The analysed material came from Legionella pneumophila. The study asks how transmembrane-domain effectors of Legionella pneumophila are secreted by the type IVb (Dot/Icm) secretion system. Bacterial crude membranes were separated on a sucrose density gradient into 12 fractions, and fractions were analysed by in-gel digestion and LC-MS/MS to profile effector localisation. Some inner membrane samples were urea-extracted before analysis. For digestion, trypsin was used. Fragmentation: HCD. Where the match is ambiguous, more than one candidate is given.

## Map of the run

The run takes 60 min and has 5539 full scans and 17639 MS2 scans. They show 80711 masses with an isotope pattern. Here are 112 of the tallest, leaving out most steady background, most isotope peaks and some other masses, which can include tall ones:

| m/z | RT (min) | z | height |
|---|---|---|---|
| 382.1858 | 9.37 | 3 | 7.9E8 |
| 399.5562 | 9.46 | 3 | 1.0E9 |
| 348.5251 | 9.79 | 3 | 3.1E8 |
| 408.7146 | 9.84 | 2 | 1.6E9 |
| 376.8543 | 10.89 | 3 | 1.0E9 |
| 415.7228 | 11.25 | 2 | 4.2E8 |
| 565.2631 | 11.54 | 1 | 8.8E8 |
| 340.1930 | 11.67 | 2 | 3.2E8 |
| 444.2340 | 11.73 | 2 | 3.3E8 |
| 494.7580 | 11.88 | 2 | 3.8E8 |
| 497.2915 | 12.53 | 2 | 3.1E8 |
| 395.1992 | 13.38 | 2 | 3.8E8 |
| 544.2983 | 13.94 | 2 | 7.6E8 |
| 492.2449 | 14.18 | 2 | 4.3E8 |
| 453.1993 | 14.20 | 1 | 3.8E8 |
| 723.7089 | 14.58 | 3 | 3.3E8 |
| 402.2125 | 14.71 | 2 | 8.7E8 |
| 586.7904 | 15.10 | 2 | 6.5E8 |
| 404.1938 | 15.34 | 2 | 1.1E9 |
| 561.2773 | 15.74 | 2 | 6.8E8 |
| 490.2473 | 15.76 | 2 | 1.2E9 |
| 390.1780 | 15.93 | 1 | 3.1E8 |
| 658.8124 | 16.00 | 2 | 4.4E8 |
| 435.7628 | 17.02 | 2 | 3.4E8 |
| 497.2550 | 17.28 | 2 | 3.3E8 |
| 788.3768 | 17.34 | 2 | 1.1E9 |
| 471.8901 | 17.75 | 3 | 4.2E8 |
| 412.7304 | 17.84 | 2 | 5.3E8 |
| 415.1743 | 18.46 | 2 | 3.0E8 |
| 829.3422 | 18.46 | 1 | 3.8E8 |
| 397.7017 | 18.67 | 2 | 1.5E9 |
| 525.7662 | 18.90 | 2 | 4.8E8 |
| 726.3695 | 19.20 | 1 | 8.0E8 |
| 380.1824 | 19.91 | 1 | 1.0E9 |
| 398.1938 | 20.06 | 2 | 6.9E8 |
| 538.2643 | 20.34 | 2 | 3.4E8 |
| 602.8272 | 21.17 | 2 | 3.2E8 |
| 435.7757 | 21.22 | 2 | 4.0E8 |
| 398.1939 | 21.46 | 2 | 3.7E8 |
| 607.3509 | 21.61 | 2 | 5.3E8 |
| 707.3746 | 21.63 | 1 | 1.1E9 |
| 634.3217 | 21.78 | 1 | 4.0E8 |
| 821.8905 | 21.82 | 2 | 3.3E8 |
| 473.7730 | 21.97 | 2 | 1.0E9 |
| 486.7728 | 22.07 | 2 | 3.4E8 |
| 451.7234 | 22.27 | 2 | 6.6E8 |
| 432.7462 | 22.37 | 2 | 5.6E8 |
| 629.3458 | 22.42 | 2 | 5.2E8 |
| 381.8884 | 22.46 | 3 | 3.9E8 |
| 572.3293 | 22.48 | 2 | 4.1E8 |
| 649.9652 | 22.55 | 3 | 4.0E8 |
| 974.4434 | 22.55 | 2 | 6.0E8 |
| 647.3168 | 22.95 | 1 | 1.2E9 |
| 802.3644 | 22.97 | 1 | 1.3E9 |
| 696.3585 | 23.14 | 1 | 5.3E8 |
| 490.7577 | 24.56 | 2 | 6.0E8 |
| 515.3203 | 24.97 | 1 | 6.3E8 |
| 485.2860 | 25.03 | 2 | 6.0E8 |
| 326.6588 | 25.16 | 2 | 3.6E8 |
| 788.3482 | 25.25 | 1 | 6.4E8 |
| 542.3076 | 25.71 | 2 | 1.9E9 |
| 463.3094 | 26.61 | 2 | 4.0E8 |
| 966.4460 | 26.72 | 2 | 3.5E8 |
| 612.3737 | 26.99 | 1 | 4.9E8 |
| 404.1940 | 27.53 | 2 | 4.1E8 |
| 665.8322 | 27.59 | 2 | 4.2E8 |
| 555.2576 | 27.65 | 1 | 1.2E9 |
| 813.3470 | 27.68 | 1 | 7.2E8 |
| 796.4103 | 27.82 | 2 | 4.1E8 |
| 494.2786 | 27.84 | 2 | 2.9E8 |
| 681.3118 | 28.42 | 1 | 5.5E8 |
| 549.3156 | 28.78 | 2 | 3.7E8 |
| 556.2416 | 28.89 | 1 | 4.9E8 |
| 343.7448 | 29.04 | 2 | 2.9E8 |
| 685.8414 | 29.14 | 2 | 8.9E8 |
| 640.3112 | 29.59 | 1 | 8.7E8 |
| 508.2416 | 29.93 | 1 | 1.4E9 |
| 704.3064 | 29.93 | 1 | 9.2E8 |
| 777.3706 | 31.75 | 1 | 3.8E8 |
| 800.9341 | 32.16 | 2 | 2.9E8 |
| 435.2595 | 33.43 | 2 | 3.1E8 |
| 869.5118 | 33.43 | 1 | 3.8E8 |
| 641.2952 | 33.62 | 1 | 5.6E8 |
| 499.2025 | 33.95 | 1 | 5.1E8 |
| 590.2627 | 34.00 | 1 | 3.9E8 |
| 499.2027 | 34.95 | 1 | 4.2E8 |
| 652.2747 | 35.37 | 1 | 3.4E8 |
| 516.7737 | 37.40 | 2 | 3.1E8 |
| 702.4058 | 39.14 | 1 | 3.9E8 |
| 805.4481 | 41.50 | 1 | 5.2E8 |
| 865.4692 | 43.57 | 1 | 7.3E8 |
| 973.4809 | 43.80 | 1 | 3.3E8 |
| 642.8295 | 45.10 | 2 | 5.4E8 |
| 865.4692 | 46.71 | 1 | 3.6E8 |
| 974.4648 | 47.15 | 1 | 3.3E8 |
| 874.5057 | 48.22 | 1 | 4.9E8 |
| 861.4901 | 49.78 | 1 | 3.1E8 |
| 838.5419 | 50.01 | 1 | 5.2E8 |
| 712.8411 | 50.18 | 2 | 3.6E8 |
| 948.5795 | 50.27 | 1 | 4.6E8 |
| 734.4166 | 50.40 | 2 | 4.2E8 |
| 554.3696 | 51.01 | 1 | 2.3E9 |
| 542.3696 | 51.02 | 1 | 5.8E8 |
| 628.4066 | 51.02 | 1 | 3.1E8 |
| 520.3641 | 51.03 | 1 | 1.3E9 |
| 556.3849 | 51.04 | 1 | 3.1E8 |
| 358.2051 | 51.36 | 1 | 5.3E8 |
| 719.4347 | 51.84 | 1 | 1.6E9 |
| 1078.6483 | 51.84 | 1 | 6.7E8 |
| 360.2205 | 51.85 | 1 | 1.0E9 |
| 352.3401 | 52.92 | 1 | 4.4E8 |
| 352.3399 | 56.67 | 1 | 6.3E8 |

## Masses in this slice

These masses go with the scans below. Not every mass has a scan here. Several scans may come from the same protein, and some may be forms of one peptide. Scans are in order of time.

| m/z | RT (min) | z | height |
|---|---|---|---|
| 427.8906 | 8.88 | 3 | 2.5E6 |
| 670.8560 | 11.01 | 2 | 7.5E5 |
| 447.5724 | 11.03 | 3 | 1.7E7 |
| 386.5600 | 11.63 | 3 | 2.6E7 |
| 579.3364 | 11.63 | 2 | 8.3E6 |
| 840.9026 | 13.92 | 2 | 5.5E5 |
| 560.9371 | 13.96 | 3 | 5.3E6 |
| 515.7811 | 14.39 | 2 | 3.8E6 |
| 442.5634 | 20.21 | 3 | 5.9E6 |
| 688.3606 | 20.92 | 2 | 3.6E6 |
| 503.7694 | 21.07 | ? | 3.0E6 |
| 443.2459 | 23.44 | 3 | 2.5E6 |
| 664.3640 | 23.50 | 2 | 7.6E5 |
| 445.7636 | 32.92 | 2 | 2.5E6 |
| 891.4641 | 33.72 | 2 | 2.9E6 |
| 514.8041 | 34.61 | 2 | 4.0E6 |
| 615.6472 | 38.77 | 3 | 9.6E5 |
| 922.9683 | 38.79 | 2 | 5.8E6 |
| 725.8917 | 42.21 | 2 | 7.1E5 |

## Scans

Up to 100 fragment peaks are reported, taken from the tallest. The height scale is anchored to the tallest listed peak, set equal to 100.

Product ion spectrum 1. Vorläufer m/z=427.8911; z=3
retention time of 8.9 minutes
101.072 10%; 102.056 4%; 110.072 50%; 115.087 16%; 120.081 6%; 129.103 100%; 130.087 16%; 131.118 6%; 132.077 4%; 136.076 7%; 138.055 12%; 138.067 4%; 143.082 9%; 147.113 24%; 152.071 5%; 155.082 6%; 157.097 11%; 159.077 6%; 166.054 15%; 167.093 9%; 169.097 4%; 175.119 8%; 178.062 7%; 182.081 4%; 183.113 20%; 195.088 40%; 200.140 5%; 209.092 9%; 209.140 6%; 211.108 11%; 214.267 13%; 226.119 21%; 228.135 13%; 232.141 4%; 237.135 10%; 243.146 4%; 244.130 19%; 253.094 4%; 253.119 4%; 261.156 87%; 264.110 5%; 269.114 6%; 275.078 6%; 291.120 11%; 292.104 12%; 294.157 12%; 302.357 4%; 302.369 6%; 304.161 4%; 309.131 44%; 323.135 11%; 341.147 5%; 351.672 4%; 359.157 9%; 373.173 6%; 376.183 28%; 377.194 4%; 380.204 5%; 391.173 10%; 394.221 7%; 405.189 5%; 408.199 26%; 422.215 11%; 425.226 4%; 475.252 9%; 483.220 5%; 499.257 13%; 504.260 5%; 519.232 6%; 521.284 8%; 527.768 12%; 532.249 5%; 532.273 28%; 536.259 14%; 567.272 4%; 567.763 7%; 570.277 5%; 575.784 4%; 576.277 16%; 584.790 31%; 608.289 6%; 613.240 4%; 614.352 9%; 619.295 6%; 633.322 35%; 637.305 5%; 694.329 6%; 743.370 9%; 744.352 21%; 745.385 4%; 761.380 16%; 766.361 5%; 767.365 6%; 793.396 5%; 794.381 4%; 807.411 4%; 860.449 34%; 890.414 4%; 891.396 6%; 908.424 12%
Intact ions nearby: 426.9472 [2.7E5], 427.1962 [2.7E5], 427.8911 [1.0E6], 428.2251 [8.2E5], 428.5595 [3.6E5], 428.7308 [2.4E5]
First choice: LNGHVQTGVDNK
Confidence in the match: 99%
Protein: Uncharacterized protein (JBJ86_07855, A0AAN5PHF9)
Ions assigned:
- y1-H2O, 129.103
- y2, 261.156
- imm(H), 110.072
- internal NGH, 309.131
- internal GH, 195.088
- y6, 633.322
- y8, 860.449
- y11++, 584.790
- y5, 532.273
- y3, 376.183
- internal NGHV, 408.199
- y1, 147.113
- y7-NH3, 744.352
- y2-NH3, 244.130
- y7, 761.380
- y11-NH3++, 576.277
- y1-NH3, 130.087
- y9++, 499.257
- b2, 228.135
- internal GHV, 294.157
- y10++, 527.768
- internal GV, 157.097
- b4, 422.215
- b2-NH3, 211.108
- imm(Q), 101.072
- internal HV, 237.135
- internal GH-CO, 167.093
- y3-NH3, 359.157
- y4, 475.252
- y7-H2O, 743.370
- b5, 521.284
- a4, 394.221
- internal TG, 159.077
- internal HV-CO, 209.140
- internal TGVD, 373.173
- b4-NH3, 405.189
- b5-NH3, 504.260
- a2, 200.140
- b8, 807.411
- y11-H2O++, 575.784
- y2-H2O, 243.146

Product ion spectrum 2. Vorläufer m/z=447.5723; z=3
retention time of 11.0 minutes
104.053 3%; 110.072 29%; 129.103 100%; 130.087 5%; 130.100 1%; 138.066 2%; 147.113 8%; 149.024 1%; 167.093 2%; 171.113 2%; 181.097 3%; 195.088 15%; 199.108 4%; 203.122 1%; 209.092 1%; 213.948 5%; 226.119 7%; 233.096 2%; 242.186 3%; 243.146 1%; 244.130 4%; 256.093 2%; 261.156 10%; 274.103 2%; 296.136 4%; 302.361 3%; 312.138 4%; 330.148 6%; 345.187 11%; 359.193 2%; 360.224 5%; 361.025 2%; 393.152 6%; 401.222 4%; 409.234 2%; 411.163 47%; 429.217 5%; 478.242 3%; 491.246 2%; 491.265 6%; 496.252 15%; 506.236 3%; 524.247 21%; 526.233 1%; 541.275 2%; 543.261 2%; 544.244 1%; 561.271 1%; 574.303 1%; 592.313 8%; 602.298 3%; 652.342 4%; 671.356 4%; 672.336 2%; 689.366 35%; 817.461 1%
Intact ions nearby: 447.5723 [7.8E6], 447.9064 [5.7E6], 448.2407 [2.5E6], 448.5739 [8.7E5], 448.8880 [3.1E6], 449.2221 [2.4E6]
First choice: HGTDIKPTMVNK
Confidence in the match: 99%
Protein: Cytochrome c oxidase subunit 2 (lpg2897, Q5ZRI4)
Ions assigned:
- y1-H2O, 129.103
- b4, 411.163
- y6, 689.366
- imm(H), 110.072
- b5, 524.247
- b2, 195.088
- a5, 496.252
- y6++, 345.187
- y2, 261.156
- y5, 592.313
- y1, 147.113
- y4, 491.265
- b4-H2O, 393.152
- internal PTM, 330.148
- y1-NH3, 130.087
- internal PTMV, 429.217
- y3, 360.224
- internal PTM-H2O, 312.138
- internal PT, 199.108
- y6-H2O, 671.356
- y2-NH3, 244.130
- b6, 652.342
- b3, 296.136
- b5-H2O, 506.236
- imm(M), 104.053
- internal PT-H2O, 181.097
- internal IK, 242.186
- internal PT-CO, 171.113
- y6-NH3, 672.336
- b9++, 491.246
- internal PTMVN, 543.261
- internal GTD, 274.103
- y7++, 409.234
- a2, 167.093
- internal GTD-H2O, 256.093
- internal TM, 233.096
- y2-H2O, 243.146
- y5-H2O, 574.303
- y7, 817.461

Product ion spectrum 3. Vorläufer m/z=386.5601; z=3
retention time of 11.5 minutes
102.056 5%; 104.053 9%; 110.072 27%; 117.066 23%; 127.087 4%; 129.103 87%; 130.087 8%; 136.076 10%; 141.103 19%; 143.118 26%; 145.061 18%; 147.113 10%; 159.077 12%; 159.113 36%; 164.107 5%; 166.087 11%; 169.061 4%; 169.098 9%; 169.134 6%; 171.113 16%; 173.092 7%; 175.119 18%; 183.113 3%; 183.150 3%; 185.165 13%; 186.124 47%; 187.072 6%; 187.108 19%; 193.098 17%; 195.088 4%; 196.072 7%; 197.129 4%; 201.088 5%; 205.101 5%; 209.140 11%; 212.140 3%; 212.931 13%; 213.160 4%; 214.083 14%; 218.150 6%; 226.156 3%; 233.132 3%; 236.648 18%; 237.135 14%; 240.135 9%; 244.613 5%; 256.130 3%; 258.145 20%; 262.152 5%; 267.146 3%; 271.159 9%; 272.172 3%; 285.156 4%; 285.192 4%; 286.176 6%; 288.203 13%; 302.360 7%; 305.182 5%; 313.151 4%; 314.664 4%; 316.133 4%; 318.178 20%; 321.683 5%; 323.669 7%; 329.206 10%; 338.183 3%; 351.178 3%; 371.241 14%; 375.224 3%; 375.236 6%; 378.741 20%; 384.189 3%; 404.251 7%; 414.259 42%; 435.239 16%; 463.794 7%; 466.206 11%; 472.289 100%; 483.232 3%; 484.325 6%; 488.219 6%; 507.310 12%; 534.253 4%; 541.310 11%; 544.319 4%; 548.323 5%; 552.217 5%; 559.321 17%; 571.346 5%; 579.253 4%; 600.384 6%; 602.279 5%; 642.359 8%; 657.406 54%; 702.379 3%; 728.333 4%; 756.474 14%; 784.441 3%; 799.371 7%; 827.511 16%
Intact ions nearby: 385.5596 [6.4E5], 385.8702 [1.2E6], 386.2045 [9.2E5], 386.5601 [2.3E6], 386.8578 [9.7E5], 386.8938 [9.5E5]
First choice: GSSVAVGKPISR
Confidence in the match: 99%
Protein: Cytochrome c oxidase subunit 2 (lpg2897, Q5ZRI4)
Ions assigned:
- y4, 472.289
- y6, 657.406
- y8++, 414.259
- a2, 117.066
- internal SVA, 258.145
- y7++, 378.741
- y4++, 236.648
- y1, 175.119
- b2, 145.061
- y8, 827.511
- y7, 756.474
- b3-H2O, 214.083
- y10++, 507.310
- y6++, 329.206
- internal SVA-H2O, 240.135
- y9++, 463.794
- y3, 375.236
- y5, 600.384
- y2, 262.152
- b4-H2O, 313.151
- internal VGK, 285.192
- b5-H2O, 384.189

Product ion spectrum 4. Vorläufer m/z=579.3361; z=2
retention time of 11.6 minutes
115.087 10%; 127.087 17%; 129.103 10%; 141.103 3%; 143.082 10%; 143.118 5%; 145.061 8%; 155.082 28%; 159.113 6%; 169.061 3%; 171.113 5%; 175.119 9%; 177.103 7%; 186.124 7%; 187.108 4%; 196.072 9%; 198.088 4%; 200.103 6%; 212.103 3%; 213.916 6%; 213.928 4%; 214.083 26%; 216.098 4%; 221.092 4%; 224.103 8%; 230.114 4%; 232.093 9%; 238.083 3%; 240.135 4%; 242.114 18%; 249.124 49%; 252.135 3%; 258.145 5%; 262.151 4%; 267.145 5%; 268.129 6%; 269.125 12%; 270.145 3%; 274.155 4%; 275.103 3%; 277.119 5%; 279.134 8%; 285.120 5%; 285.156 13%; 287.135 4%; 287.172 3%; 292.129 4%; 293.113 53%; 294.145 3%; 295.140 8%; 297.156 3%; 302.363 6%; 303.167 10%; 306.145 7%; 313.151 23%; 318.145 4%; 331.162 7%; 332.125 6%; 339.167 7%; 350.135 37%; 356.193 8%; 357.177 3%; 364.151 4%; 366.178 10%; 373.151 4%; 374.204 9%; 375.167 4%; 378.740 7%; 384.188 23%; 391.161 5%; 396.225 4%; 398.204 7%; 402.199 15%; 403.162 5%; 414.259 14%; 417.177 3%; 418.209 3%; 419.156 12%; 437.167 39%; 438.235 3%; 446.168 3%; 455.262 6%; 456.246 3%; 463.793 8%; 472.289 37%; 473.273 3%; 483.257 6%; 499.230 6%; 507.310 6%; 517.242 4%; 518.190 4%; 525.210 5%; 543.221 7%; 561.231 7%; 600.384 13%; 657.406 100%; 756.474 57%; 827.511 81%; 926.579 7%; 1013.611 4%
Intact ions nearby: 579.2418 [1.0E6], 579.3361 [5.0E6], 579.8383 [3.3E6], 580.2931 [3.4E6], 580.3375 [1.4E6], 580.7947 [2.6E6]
Same neutral mass as scan 3, in a different charge state and at about the same time. Recurring here: that scan's y5, y6, y7, y7++, y8, y8++, y9++ and y10++.
First choice: GSSVAVGKPISR
Confidence in the match: 99%
Protein: Cytochrome c oxidase subunit 2 (lpg2897, Q5ZRI4)
Ions assigned:
- y6, 657.406
- y8, 827.511
- y7, 756.474
- y4, 472.289
- b3-H2O, 214.083
- b5-H2O, 384.188
- b4-H2O, 313.151
- b5, 402.199
- y8++, 414.259
- y5, 600.384
- a4, 303.167
- y1, 175.119
- a5, 374.204
- b3, 232.093
- y9++, 463.793
- b2, 145.061
- internal GK, 186.124
- b4, 331.162
- y9, 926.579
- y7++, 378.740
- internal SV-CO, 159.113
- b6-H2O, 483.257
- y10++, 507.310
- y4-NH3, 455.262
- internal VA-CO, 143.118
- internal VA, 171.113
- internal SVA, 258.145
- y2, 262.151
- internal SVA-H2O, 240.135
- internal SV, 187.108
- y10, 1013.611

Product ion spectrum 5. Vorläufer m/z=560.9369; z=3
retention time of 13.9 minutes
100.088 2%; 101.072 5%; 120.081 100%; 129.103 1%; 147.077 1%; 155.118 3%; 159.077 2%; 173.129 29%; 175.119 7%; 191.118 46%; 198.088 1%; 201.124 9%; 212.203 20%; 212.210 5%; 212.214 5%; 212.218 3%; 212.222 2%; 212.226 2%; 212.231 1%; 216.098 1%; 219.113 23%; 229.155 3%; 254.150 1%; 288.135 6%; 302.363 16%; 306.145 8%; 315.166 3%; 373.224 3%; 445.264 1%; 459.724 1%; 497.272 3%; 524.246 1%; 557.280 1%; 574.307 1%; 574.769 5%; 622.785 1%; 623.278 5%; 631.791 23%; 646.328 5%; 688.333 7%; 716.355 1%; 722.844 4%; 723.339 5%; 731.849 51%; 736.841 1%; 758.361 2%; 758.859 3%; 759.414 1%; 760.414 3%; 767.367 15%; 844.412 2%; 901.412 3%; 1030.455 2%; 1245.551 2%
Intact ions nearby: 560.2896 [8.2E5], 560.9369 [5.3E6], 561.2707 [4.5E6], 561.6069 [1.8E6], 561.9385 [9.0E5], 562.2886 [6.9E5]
First choice: FASINTENTEENRR
Confidence in the match: 99%
Protein: Probable fructose-bisphosphate aldolase class 1 (fda, A0A378KD26)
Ions assigned:
- imm(F), 120.081
- y12++, 731.849
- a2, 191.118
- internal SI-CO, 173.129
- b2, 219.113
- y10++, 631.791
- y13++, 767.367
- internal SI, 201.124
- b3, 306.145
- y11++, 688.333
- y1, 175.119
- b3-H2O, 288.135
- y9++, 574.769
- y12-NH3++, 723.339
- y10-NH3++, 623.278
- y12-H2O++, 722.844
- y7-NH3, 901.412
- y13-NH3++, 758.859
- internal SIN, 315.166
- y13-H2O++, 758.361
- y10-NH3, 1245.551
- internal AS, 159.077
- y8-NH3, 1030.455
- internal NT, 216.098
- y7++, 459.724
- y4, 574.307
- y8++, 524.246
- y10-H2O++, 622.785
- y3, 445.264
- internal NT-H2O, 198.088
- y4-NH3, 557.280

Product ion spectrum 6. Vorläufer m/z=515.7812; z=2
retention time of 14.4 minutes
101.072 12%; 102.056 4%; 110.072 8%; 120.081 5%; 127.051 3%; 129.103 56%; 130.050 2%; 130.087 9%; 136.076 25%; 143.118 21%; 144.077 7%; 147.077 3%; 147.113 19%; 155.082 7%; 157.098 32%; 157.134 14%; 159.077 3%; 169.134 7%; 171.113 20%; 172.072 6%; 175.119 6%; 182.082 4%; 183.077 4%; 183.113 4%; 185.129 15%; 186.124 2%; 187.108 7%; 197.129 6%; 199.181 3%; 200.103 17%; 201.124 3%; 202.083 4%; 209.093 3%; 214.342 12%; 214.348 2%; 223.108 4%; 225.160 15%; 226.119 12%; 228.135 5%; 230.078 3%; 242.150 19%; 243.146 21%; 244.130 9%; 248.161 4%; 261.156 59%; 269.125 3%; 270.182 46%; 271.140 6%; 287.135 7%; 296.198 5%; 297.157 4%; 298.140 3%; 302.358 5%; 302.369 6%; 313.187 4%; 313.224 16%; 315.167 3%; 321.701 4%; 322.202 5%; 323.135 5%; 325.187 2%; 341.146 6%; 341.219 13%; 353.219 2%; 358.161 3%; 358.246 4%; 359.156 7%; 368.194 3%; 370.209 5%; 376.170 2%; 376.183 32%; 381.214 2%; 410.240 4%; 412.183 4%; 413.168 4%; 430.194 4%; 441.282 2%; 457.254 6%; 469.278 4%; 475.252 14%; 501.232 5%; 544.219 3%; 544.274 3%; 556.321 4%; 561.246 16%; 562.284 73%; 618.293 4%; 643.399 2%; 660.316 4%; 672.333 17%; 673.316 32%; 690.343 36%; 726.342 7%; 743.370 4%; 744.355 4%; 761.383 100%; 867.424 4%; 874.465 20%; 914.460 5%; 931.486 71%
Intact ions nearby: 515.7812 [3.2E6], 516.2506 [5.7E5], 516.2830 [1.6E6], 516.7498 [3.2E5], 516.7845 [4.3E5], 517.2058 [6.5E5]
First choice: VGLAQSVDNK
Confidence in the match: 99%
Protein: Translocation and assembly module subunit TamA (JBJ86_07910, A0A2S6F6G5)
Ions assigned:
- y7, 761.383
- y5, 562.284
- y9, 931.486
- y2, 261.156
- a2, 129.103
- b3, 270.182
- y6, 690.343
- y6-NH3, 673.316
- y3, 376.183
- b2, 157.098
- internal GL-CO, 143.118
- y2-H2O, 243.146
- internal GL, 171.113
- y8, 874.465
- internal GLA, 242.150
- y1, 147.113
- internal AQ, 200.103
- y6-H2O, 672.333
- a4, 313.224
- internal LA, 185.129
- y4, 475.252
- internal LA-CO, 157.134
- b4, 341.219
- imm(Q), 101.072
- y1-NH3, 130.087
- y2-NH3, 244.130
- internal AQS, 287.135
- y3-NH3, 359.156
- internal SV, 187.108
- y9-NH3, 914.460
- internal GLAQ, 370.209
- y7-H2O, 743.370
- internal DN-CO, 202.083
- internal LAQ, 313.187
- b5, 469.278
- internal QSVD, 430.194
- b9-NH3, 867.424
- y7-NH3, 744.355
- internal QSV-H2O, 297.157
- internal DN, 230.078
- y5-H2O, 544.274
- internal AQS-H2O, 269.125
- internal QSV, 315.167
- a5, 441.282

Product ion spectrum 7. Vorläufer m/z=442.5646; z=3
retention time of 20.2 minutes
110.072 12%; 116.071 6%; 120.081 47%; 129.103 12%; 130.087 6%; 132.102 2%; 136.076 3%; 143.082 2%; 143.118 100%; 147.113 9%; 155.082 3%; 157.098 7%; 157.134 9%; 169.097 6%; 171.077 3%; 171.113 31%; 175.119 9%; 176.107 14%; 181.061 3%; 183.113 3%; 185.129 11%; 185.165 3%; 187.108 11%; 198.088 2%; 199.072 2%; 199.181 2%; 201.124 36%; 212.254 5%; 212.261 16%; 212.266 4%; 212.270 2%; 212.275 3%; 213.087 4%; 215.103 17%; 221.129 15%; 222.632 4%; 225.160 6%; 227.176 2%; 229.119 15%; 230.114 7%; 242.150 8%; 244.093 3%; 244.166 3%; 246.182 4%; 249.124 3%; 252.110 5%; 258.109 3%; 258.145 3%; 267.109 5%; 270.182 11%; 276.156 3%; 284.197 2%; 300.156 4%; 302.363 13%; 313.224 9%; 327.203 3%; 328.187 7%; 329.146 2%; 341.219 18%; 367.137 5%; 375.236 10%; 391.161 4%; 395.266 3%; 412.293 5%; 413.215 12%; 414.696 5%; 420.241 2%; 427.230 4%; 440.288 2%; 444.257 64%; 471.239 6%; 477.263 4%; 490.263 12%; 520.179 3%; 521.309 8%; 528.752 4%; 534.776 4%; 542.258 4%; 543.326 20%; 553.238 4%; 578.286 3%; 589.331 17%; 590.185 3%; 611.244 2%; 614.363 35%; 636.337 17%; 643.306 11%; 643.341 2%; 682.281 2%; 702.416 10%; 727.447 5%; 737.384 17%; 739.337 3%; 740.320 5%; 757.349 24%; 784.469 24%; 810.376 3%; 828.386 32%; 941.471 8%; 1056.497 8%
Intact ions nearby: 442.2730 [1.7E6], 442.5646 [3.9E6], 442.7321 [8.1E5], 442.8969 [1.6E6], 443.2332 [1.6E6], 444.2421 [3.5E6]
First choice: GLVDLANTEHEK
Confidence in the match: 99%
Protein: Probable fructose-bisphosphate aldolase class 1 (fda, A0A378KD26)
Ions assigned:
- a2, 143.118
- y7, 828.386
- b2, 171.113
- y6, 757.349
- y3, 413.215
- y1-H2O, 129.103
- imm(H), 110.072
- b3, 270.182
- y5, 643.306
- y1, 147.113
- y8, 941.471
- y9, 1056.497
- internal LVD, 328.187
- y8++, 471.239
- y1-NH3, 130.087
- y6-NH3, 740.320
- y7++, 414.696
- internal DLA, 300.156
- y4, 542.258
- y9++, 528.752
- y2, 276.156
- y2-H2O, 258.145
- y7-H2O, 810.376
- y10++, 578.286
- y6-H2O, 739.337

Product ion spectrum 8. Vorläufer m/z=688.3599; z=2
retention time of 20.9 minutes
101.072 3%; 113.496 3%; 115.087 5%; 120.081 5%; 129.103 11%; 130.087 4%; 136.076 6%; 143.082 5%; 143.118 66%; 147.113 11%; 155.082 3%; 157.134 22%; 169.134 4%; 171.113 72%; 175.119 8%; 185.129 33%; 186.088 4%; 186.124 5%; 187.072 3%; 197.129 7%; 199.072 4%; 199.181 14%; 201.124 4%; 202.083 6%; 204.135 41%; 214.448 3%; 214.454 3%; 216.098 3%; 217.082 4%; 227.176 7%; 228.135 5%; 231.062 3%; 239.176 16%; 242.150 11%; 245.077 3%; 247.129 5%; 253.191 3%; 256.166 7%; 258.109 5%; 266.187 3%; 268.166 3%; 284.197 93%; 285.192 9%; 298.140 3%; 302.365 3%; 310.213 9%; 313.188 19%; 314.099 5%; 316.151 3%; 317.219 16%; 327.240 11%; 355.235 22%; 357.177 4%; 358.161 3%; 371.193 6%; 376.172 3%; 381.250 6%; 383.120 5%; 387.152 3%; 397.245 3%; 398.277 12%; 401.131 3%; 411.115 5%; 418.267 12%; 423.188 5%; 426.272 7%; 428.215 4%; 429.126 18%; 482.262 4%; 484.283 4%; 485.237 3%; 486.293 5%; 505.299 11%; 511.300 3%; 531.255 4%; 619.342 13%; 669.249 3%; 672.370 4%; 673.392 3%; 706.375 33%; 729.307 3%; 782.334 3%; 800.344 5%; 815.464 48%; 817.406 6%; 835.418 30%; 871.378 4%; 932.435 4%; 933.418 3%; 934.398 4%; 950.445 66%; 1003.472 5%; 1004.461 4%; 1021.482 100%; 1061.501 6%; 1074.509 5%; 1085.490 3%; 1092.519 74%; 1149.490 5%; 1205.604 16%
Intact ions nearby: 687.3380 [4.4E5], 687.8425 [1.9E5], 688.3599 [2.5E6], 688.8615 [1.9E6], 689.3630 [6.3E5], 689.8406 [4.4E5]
First choice: GILAADESNSTIGK
Confidence in the match: 99%
Protein: Probable fructose-bisphosphate aldolase class 1 (fda, A0A378KD26)
Ions assigned:
- y10, 1021.482
- b3, 284.197
- y11, 1092.519
- b2, 171.113
- a2, 143.118
- y9, 950.445
- y2, 204.135
- y7, 706.375
- internal LA, 185.129
- y8, 835.418
- internal LA-CO, 157.134
- b4, 355.235
- y12, 1205.604
- y3, 317.219
- internal IL-CO, 199.181
- y6, 619.342
- a5, 398.277
- y4, 418.267
- a4, 327.240
- y5, 505.299
- y1-H2O, 129.103
- y1, 147.113
- internal LAA, 256.166
- internal IL, 227.176
- b5, 426.272
- internal SN, 202.083
- internal LAAD, 371.193
- y8-H2O, 817.406
- y2-H2O, 186.124
- internal AA, 143.082
- internal AAD, 258.109
- y11-H2O, 1074.509
- y10-H2O, 1003.472
- internal AA-CO, 115.087
- internal ES, 217.082
- y1-NH3, 130.087
- internal ES-H2O, 199.072
- y9-H2O, 932.435
- y10-NH3, 1004.461
- internal AD, 187.072
- internal DE, 245.077
- internal AADE, 387.152
- y9-NH3, 933.418
- b3-H2O, 266.187

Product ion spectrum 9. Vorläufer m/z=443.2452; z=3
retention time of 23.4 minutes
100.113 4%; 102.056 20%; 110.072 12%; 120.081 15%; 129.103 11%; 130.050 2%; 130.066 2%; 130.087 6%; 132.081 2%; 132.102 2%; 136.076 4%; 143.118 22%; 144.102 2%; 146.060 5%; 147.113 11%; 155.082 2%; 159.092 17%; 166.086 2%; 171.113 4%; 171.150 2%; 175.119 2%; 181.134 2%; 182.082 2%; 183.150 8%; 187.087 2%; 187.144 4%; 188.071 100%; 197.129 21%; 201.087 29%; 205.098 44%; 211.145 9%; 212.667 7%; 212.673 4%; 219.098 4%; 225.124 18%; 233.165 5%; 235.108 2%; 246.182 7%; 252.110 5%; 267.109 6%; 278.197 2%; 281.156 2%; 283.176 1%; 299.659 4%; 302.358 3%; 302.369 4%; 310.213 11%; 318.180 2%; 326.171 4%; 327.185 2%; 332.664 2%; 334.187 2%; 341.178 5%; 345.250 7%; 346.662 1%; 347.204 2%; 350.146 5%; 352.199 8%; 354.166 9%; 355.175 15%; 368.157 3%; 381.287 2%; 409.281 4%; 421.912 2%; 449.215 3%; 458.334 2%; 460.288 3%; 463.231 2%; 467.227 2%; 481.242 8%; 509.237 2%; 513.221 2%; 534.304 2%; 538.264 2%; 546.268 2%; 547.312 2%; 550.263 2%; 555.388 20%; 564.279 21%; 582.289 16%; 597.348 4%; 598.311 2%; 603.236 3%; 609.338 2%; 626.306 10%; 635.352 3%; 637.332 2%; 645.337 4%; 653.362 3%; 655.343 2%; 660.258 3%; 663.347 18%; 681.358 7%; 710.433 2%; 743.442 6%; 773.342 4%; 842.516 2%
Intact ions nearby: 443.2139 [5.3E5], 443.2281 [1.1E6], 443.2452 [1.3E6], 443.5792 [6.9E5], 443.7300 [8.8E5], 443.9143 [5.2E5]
First choice: GINHGFM[Oxidation]PIVVK
Confidence in the match: 90%
Protein: Cytochrome c oxidase subunit 2 (lpg2897, Q5ZRI4)
Ions assigned:
- a2, 143.118
- y5, 555.388
- imm(F), 120.081
- imm(H), 110.072
- y1-H2O, 129.103
- y1, 147.113
- b6, 626.306
- y2, 246.182
- y3, 345.250
- y1-NH3, 130.087
- b7, 773.342
- b2, 171.113
- a6, 598.311
- y5++, 278.197
- y8-CH4SO, 842.516
- y4, 458.334
- precursor-CH4SO+++, 421.912

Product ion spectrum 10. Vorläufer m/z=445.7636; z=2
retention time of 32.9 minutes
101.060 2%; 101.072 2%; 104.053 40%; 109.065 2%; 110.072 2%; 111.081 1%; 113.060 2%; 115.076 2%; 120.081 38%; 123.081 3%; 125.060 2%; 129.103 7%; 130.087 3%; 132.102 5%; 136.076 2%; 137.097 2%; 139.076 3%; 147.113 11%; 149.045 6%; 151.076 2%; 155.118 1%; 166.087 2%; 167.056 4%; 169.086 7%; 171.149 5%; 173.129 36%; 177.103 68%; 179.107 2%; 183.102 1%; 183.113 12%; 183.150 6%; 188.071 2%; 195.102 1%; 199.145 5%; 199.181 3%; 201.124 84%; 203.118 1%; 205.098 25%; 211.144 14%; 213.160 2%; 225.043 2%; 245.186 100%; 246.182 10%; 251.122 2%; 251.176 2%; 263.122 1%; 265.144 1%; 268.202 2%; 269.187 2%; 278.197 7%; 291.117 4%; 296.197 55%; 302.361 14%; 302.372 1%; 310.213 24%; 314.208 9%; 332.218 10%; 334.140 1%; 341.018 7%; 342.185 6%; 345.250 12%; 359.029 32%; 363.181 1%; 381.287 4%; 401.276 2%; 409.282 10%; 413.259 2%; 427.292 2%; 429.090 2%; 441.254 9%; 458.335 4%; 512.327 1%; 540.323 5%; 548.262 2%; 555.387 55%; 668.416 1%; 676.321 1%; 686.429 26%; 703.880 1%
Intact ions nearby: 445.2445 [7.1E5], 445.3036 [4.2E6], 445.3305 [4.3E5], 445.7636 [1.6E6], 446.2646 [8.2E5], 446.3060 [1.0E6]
Against scan 9, the neutral mass is about 437.20 Da lighter. Recurring here: scan 9's y1, y2, y3, y4, y5 and y5++.
First choice: GFMPIVVK
Confidence in the match: 99%
Protein: Cytochrome c oxidase subunit 2 (lpg2897, Q5ZRI4)
Ions assigned:
- a2, 177.103
- y5, 555.387
- imm(M), 104.053
- imm(F), 120.081
- y6, 686.429
- b2, 205.098
- internal PIV, 310.213
- y3, 345.250
- y1, 147.113
- internal PIVV, 409.282
- y2, 246.182
- internal MPIV, 441.254
- y5++, 278.197
- y1-H2O, 129.103
- internal MPI, 342.185
- y4, 458.335
- y1-NH3, 130.087

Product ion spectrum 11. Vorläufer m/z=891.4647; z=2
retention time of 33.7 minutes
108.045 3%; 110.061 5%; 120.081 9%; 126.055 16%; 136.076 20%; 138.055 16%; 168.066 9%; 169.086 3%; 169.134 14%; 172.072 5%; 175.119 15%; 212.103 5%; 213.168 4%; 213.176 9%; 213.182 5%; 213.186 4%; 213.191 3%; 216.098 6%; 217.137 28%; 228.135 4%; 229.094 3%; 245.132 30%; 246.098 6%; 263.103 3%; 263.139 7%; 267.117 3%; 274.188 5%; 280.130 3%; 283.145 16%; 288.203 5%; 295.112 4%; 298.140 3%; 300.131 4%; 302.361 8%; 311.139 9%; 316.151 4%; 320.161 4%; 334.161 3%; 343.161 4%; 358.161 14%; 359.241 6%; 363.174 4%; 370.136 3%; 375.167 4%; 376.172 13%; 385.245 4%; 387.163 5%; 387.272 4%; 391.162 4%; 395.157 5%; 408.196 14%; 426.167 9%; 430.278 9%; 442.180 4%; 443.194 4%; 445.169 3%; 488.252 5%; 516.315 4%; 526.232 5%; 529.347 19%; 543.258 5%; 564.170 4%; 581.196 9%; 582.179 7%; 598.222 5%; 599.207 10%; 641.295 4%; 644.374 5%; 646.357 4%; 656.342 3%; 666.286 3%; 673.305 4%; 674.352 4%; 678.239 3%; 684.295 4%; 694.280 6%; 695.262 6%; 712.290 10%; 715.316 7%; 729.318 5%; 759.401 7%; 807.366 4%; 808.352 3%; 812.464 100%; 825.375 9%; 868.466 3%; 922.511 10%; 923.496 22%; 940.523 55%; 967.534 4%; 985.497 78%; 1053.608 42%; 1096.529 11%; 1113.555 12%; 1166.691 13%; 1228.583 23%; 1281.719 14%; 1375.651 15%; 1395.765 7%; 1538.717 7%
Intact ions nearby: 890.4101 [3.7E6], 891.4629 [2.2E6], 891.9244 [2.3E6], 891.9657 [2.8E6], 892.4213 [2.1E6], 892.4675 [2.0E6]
First choice: GNNTNDLIQPADVAALR
Confidence in the match: 99%
Protein: Cytochrome c oxidase subunit 2 (lpg2897, Q5ZRI4)
Ions assigned:
- y8, 812.464
- y9, 940.523
- y10, 1053.608
- y9-NH3, 923.496
- y5, 529.347
- y1, 175.119
- y12, 1281.719
- y11, 1166.691
- b6-NH3, 599.207
- b7-NH3, 712.290
- y9-H2O, 922.511
- b8-NH3, 825.375
- y4, 430.278
- y13, 1395.765
- y3, 359.241
- y2, 288.203
- b4, 387.163
- b2, 172.072
- b7, 729.318
- y6, 644.374
- b6-H2O, 598.222
- internal NDL, 343.161
- b4-NH3, 370.136
- internal NTND, 445.169

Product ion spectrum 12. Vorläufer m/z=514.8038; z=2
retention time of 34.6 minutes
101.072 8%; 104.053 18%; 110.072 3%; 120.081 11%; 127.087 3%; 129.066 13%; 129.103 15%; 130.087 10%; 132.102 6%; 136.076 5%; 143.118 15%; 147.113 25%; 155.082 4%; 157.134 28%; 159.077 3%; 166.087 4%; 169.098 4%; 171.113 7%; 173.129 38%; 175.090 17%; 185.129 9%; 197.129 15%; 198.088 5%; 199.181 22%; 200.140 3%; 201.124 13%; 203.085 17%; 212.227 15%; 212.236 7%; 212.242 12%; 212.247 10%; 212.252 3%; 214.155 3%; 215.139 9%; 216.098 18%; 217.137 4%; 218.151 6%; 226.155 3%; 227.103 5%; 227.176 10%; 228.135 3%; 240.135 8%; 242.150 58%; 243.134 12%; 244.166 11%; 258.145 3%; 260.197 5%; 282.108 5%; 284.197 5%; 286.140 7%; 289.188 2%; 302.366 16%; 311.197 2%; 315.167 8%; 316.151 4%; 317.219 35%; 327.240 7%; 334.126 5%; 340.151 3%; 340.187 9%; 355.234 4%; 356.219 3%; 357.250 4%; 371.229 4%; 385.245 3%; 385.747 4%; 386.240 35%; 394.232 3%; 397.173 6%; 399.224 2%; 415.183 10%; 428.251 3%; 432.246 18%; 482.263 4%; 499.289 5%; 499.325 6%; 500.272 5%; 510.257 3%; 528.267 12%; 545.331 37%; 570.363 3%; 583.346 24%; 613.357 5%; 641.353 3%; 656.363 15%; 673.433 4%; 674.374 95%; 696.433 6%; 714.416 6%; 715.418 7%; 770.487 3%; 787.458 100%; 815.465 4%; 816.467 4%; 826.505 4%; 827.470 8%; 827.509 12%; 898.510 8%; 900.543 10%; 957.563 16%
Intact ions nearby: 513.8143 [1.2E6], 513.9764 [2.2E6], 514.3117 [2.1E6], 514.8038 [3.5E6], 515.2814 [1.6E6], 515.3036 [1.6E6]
First choice: AGLLEIDGIK
Confidence in the match: 99%
Protein: Translocation and assembly module subunit TamA (JBJ86_07910, A0A2S6F6G5)
Ions assigned:
- y7, 787.458
- y6, 674.374
- b3, 242.150
- y5, 545.331
- y3, 317.219
- y1, 147.113
- y4, 432.246
- y9, 957.563
- y6-H2O, 656.363
- y1-H2O, 129.103
- b2, 129.066
- y1-NH3, 130.087
- y8, 900.543
- internal EIDG, 415.183
- a2, 101.072
- a4, 327.240
- internal IDG, 286.140
- y2, 260.197
- internal GLL, 284.197
- b4, 355.234
- internal LLE, 356.219
- a3, 214.155
- y7++, 394.232
- internal IDGI, 399.224

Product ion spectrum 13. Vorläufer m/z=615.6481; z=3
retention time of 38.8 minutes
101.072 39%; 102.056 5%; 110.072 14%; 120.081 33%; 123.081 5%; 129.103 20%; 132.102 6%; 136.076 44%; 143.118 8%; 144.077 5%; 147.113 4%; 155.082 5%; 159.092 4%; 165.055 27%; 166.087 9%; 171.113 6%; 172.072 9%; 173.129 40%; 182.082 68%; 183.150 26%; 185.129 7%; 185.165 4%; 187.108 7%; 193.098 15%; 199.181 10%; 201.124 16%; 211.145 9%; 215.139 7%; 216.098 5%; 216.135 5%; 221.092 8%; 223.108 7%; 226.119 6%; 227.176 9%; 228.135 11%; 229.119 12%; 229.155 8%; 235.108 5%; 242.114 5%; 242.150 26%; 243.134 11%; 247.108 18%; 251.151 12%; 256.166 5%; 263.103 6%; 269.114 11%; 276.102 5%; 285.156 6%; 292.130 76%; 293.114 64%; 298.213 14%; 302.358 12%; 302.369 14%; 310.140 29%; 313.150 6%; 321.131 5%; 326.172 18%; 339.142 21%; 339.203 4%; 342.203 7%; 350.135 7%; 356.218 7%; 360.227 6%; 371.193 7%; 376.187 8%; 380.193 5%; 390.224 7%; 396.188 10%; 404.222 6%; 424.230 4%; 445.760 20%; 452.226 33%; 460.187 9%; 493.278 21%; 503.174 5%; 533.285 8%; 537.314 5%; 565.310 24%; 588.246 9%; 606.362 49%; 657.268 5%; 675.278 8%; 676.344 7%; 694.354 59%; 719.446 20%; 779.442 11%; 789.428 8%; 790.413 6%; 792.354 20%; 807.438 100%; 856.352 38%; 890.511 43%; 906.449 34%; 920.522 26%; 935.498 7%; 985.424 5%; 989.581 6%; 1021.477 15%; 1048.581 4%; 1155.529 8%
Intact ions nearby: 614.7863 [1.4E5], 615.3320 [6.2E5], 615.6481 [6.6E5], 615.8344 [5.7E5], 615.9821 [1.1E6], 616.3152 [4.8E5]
First choice: HIELLLNGVPGSAM[Oxidation]QSY
Confidence in the match: 98%
Protein: Cytochrome c oxidase subunit 2 (lpg2897, Q5ZRI4)
Ions assigned:
- y1, 182.082
- b5, 606.362
- imm(Y), 136.076
- b8, 890.511
- imm(Q), 101.072
- y8, 856.352
- b4, 493.278
- b8++, 445.760
- y8-CH4SO, 792.354
- b6, 719.446
- imm(H), 110.072
- b2, 251.151
- y2, 269.114
- internal PGSAM[Oxidation], 460.187
- internal PGSAM[Oxidation]Q, 588.246
- internal IEL, 356.218
- internal PGSA, 313.150
- internal LNG, 285.156
- b9, 989.581
- b6++, 360.227
- internal GSA, 216.098
- b3, 380.193
- imm(E), 102.056
- internal PGS, 242.114

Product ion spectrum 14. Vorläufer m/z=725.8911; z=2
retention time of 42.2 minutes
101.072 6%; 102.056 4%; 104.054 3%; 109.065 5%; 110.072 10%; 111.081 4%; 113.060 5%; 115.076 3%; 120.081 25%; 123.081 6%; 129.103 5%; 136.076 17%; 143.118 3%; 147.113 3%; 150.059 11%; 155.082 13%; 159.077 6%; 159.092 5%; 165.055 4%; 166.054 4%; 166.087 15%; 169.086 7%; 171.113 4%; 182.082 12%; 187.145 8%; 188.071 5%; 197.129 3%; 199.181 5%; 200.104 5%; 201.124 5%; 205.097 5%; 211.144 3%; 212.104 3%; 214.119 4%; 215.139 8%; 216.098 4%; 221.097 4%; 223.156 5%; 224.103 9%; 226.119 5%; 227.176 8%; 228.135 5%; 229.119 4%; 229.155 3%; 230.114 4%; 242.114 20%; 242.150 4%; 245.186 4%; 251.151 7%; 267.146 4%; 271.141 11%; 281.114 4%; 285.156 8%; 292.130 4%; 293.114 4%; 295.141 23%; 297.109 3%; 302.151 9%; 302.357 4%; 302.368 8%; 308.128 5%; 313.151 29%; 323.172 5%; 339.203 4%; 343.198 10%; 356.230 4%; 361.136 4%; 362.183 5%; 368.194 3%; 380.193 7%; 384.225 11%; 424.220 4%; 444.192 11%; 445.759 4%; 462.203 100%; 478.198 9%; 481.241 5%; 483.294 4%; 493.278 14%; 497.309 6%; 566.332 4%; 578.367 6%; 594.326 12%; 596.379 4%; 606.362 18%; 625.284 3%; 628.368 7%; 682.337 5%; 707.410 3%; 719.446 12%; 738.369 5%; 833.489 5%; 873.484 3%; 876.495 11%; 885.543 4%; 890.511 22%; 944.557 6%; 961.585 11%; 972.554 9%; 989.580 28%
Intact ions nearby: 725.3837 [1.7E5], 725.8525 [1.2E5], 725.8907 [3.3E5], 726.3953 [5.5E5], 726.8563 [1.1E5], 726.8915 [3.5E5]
Relative to scan 13, this peptide measures about 394.15 Da lighter. Recurring here: scan 13's b2, b3, b4, b5, b6, b8, b8++ and b9. Moved by the same mass: scan 13's y8 to 462.203 (y5 here).
First choice: HIELLLNGVPGSAM
Confidence in the match: 99%
Protein: Cytochrome c oxidase subunit 2 (lpg2897, Q5ZRI4)
Ions assigned:
- y5, 462.203
- internal PGSA, 313.151
- b9, 989.580
- b8, 890.511
- internal PGS, 242.114
- b5, 606.362
- b4, 493.278
- b6, 719.446
- a9, 961.585
- internal NGV, 271.141
- internal LNGV, 384.225
- y1, 150.059
- y5-H2O, 444.192
- imm(H), 110.072
- b9-NH3, 972.554
- internal PGS-H2O, 224.103
- internal LNG, 285.156
- b3, 380.193
- b2, 251.151
- a5, 578.367
- b7, 833.489
- a2, 223.156
- b3-H2O, 362.183
- y3, 308.128
- y2, 221.097
- imm(E), 102.056
- b8++, 445.759
- internal GSA, 216.098
- b8-NH3, 873.484
- imm(M), 104.054
- internal NGVP, 368.194

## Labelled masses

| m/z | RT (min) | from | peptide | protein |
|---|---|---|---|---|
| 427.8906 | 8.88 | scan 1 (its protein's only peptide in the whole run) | LNGHVQTGVDNK | Uncharacterized protein (A0AAN5PHF9) (rests on one peptide) |
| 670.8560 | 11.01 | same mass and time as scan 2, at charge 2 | HGTDIKPTMVNK | Cytochrome c oxidase subunit 2 (Q5ZRI4) |
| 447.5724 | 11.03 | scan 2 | HGTDIKPTMVNK | Cytochrome c oxidase subunit 2 (Q5ZRI4) |
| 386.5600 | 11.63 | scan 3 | GSSVAVGKPISR | Cytochrome c oxidase subunit 2 (Q5ZRI4) |
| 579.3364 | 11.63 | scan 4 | GSSVAVGKPISR | Cytochrome c oxidase subunit 2 (Q5ZRI4) |
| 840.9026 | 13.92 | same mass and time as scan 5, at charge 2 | FASINTENTEENRR | fda |
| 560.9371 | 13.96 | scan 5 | FASINTENTEENRR | fda |
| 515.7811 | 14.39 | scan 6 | VGLAQSVDNK | Translocation and assembly module subunit TamA (A0A2S6F6G5) |
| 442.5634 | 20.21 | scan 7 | GLVDLANTEHEK | fda |
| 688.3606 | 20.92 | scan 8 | GILAADESNSTIGK | fda |
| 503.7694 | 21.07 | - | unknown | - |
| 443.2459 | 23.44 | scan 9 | GINHGFM[Oxidation]PIVVK | Cytochrome c oxidase subunit 2 (Q5ZRI4) |
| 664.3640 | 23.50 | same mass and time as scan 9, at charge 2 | GINHGFM[Oxidation]PIVVK | Cytochrome c oxidase subunit 2 (Q5ZRI4) |
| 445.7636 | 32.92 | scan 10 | GFMPIVVK | Cytochrome c oxidase subunit 2 (Q5ZRI4) |
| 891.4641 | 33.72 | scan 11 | GNNTNDLIQPADVAALR | Cytochrome c oxidase subunit 2 (Q5ZRI4) |
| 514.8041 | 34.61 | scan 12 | AGLLEIDGIK | Translocation and assembly module subunit TamA (A0A2S6F6G5) |
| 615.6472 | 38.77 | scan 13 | HIELLLNGVPGSAM[Oxidation]QSY | Cytochrome c oxidase subunit 2 (Q5ZRI4) |
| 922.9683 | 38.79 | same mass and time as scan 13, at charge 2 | HIELLLNGVPGSAM[Oxidation]QSY | Cytochrome c oxidase subunit 2 (Q5ZRI4) |
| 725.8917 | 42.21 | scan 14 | HIELLLNGVPGSAM | Cytochrome c oxidase subunit 2 (Q5ZRI4) |

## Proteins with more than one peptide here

- Scans 2, 3, 4, 9, 10, 11, 13 and 14: 7 peptides of Cytochrome c oxidase subunit 2 (lpg2897, Q5ZRI4). These scans cover residues 235-246, 317-345 and 366-394 of its 401 residues.
- Scans 5, 7 and 8: 3 peptides of Probable fructose-bisphosphate aldolase class 1 (fda, A0A378KD26). These scans cover residues 19-32, 34-47 and 101-112 of its 336 residues.
- Scans 6 and 12: 2 peptides of Translocation and assembly module subunit TamA (JBJ86_07910, A0A2S6F6G5). These scans cover residues 24-33 and 535-544 of its 562 residues.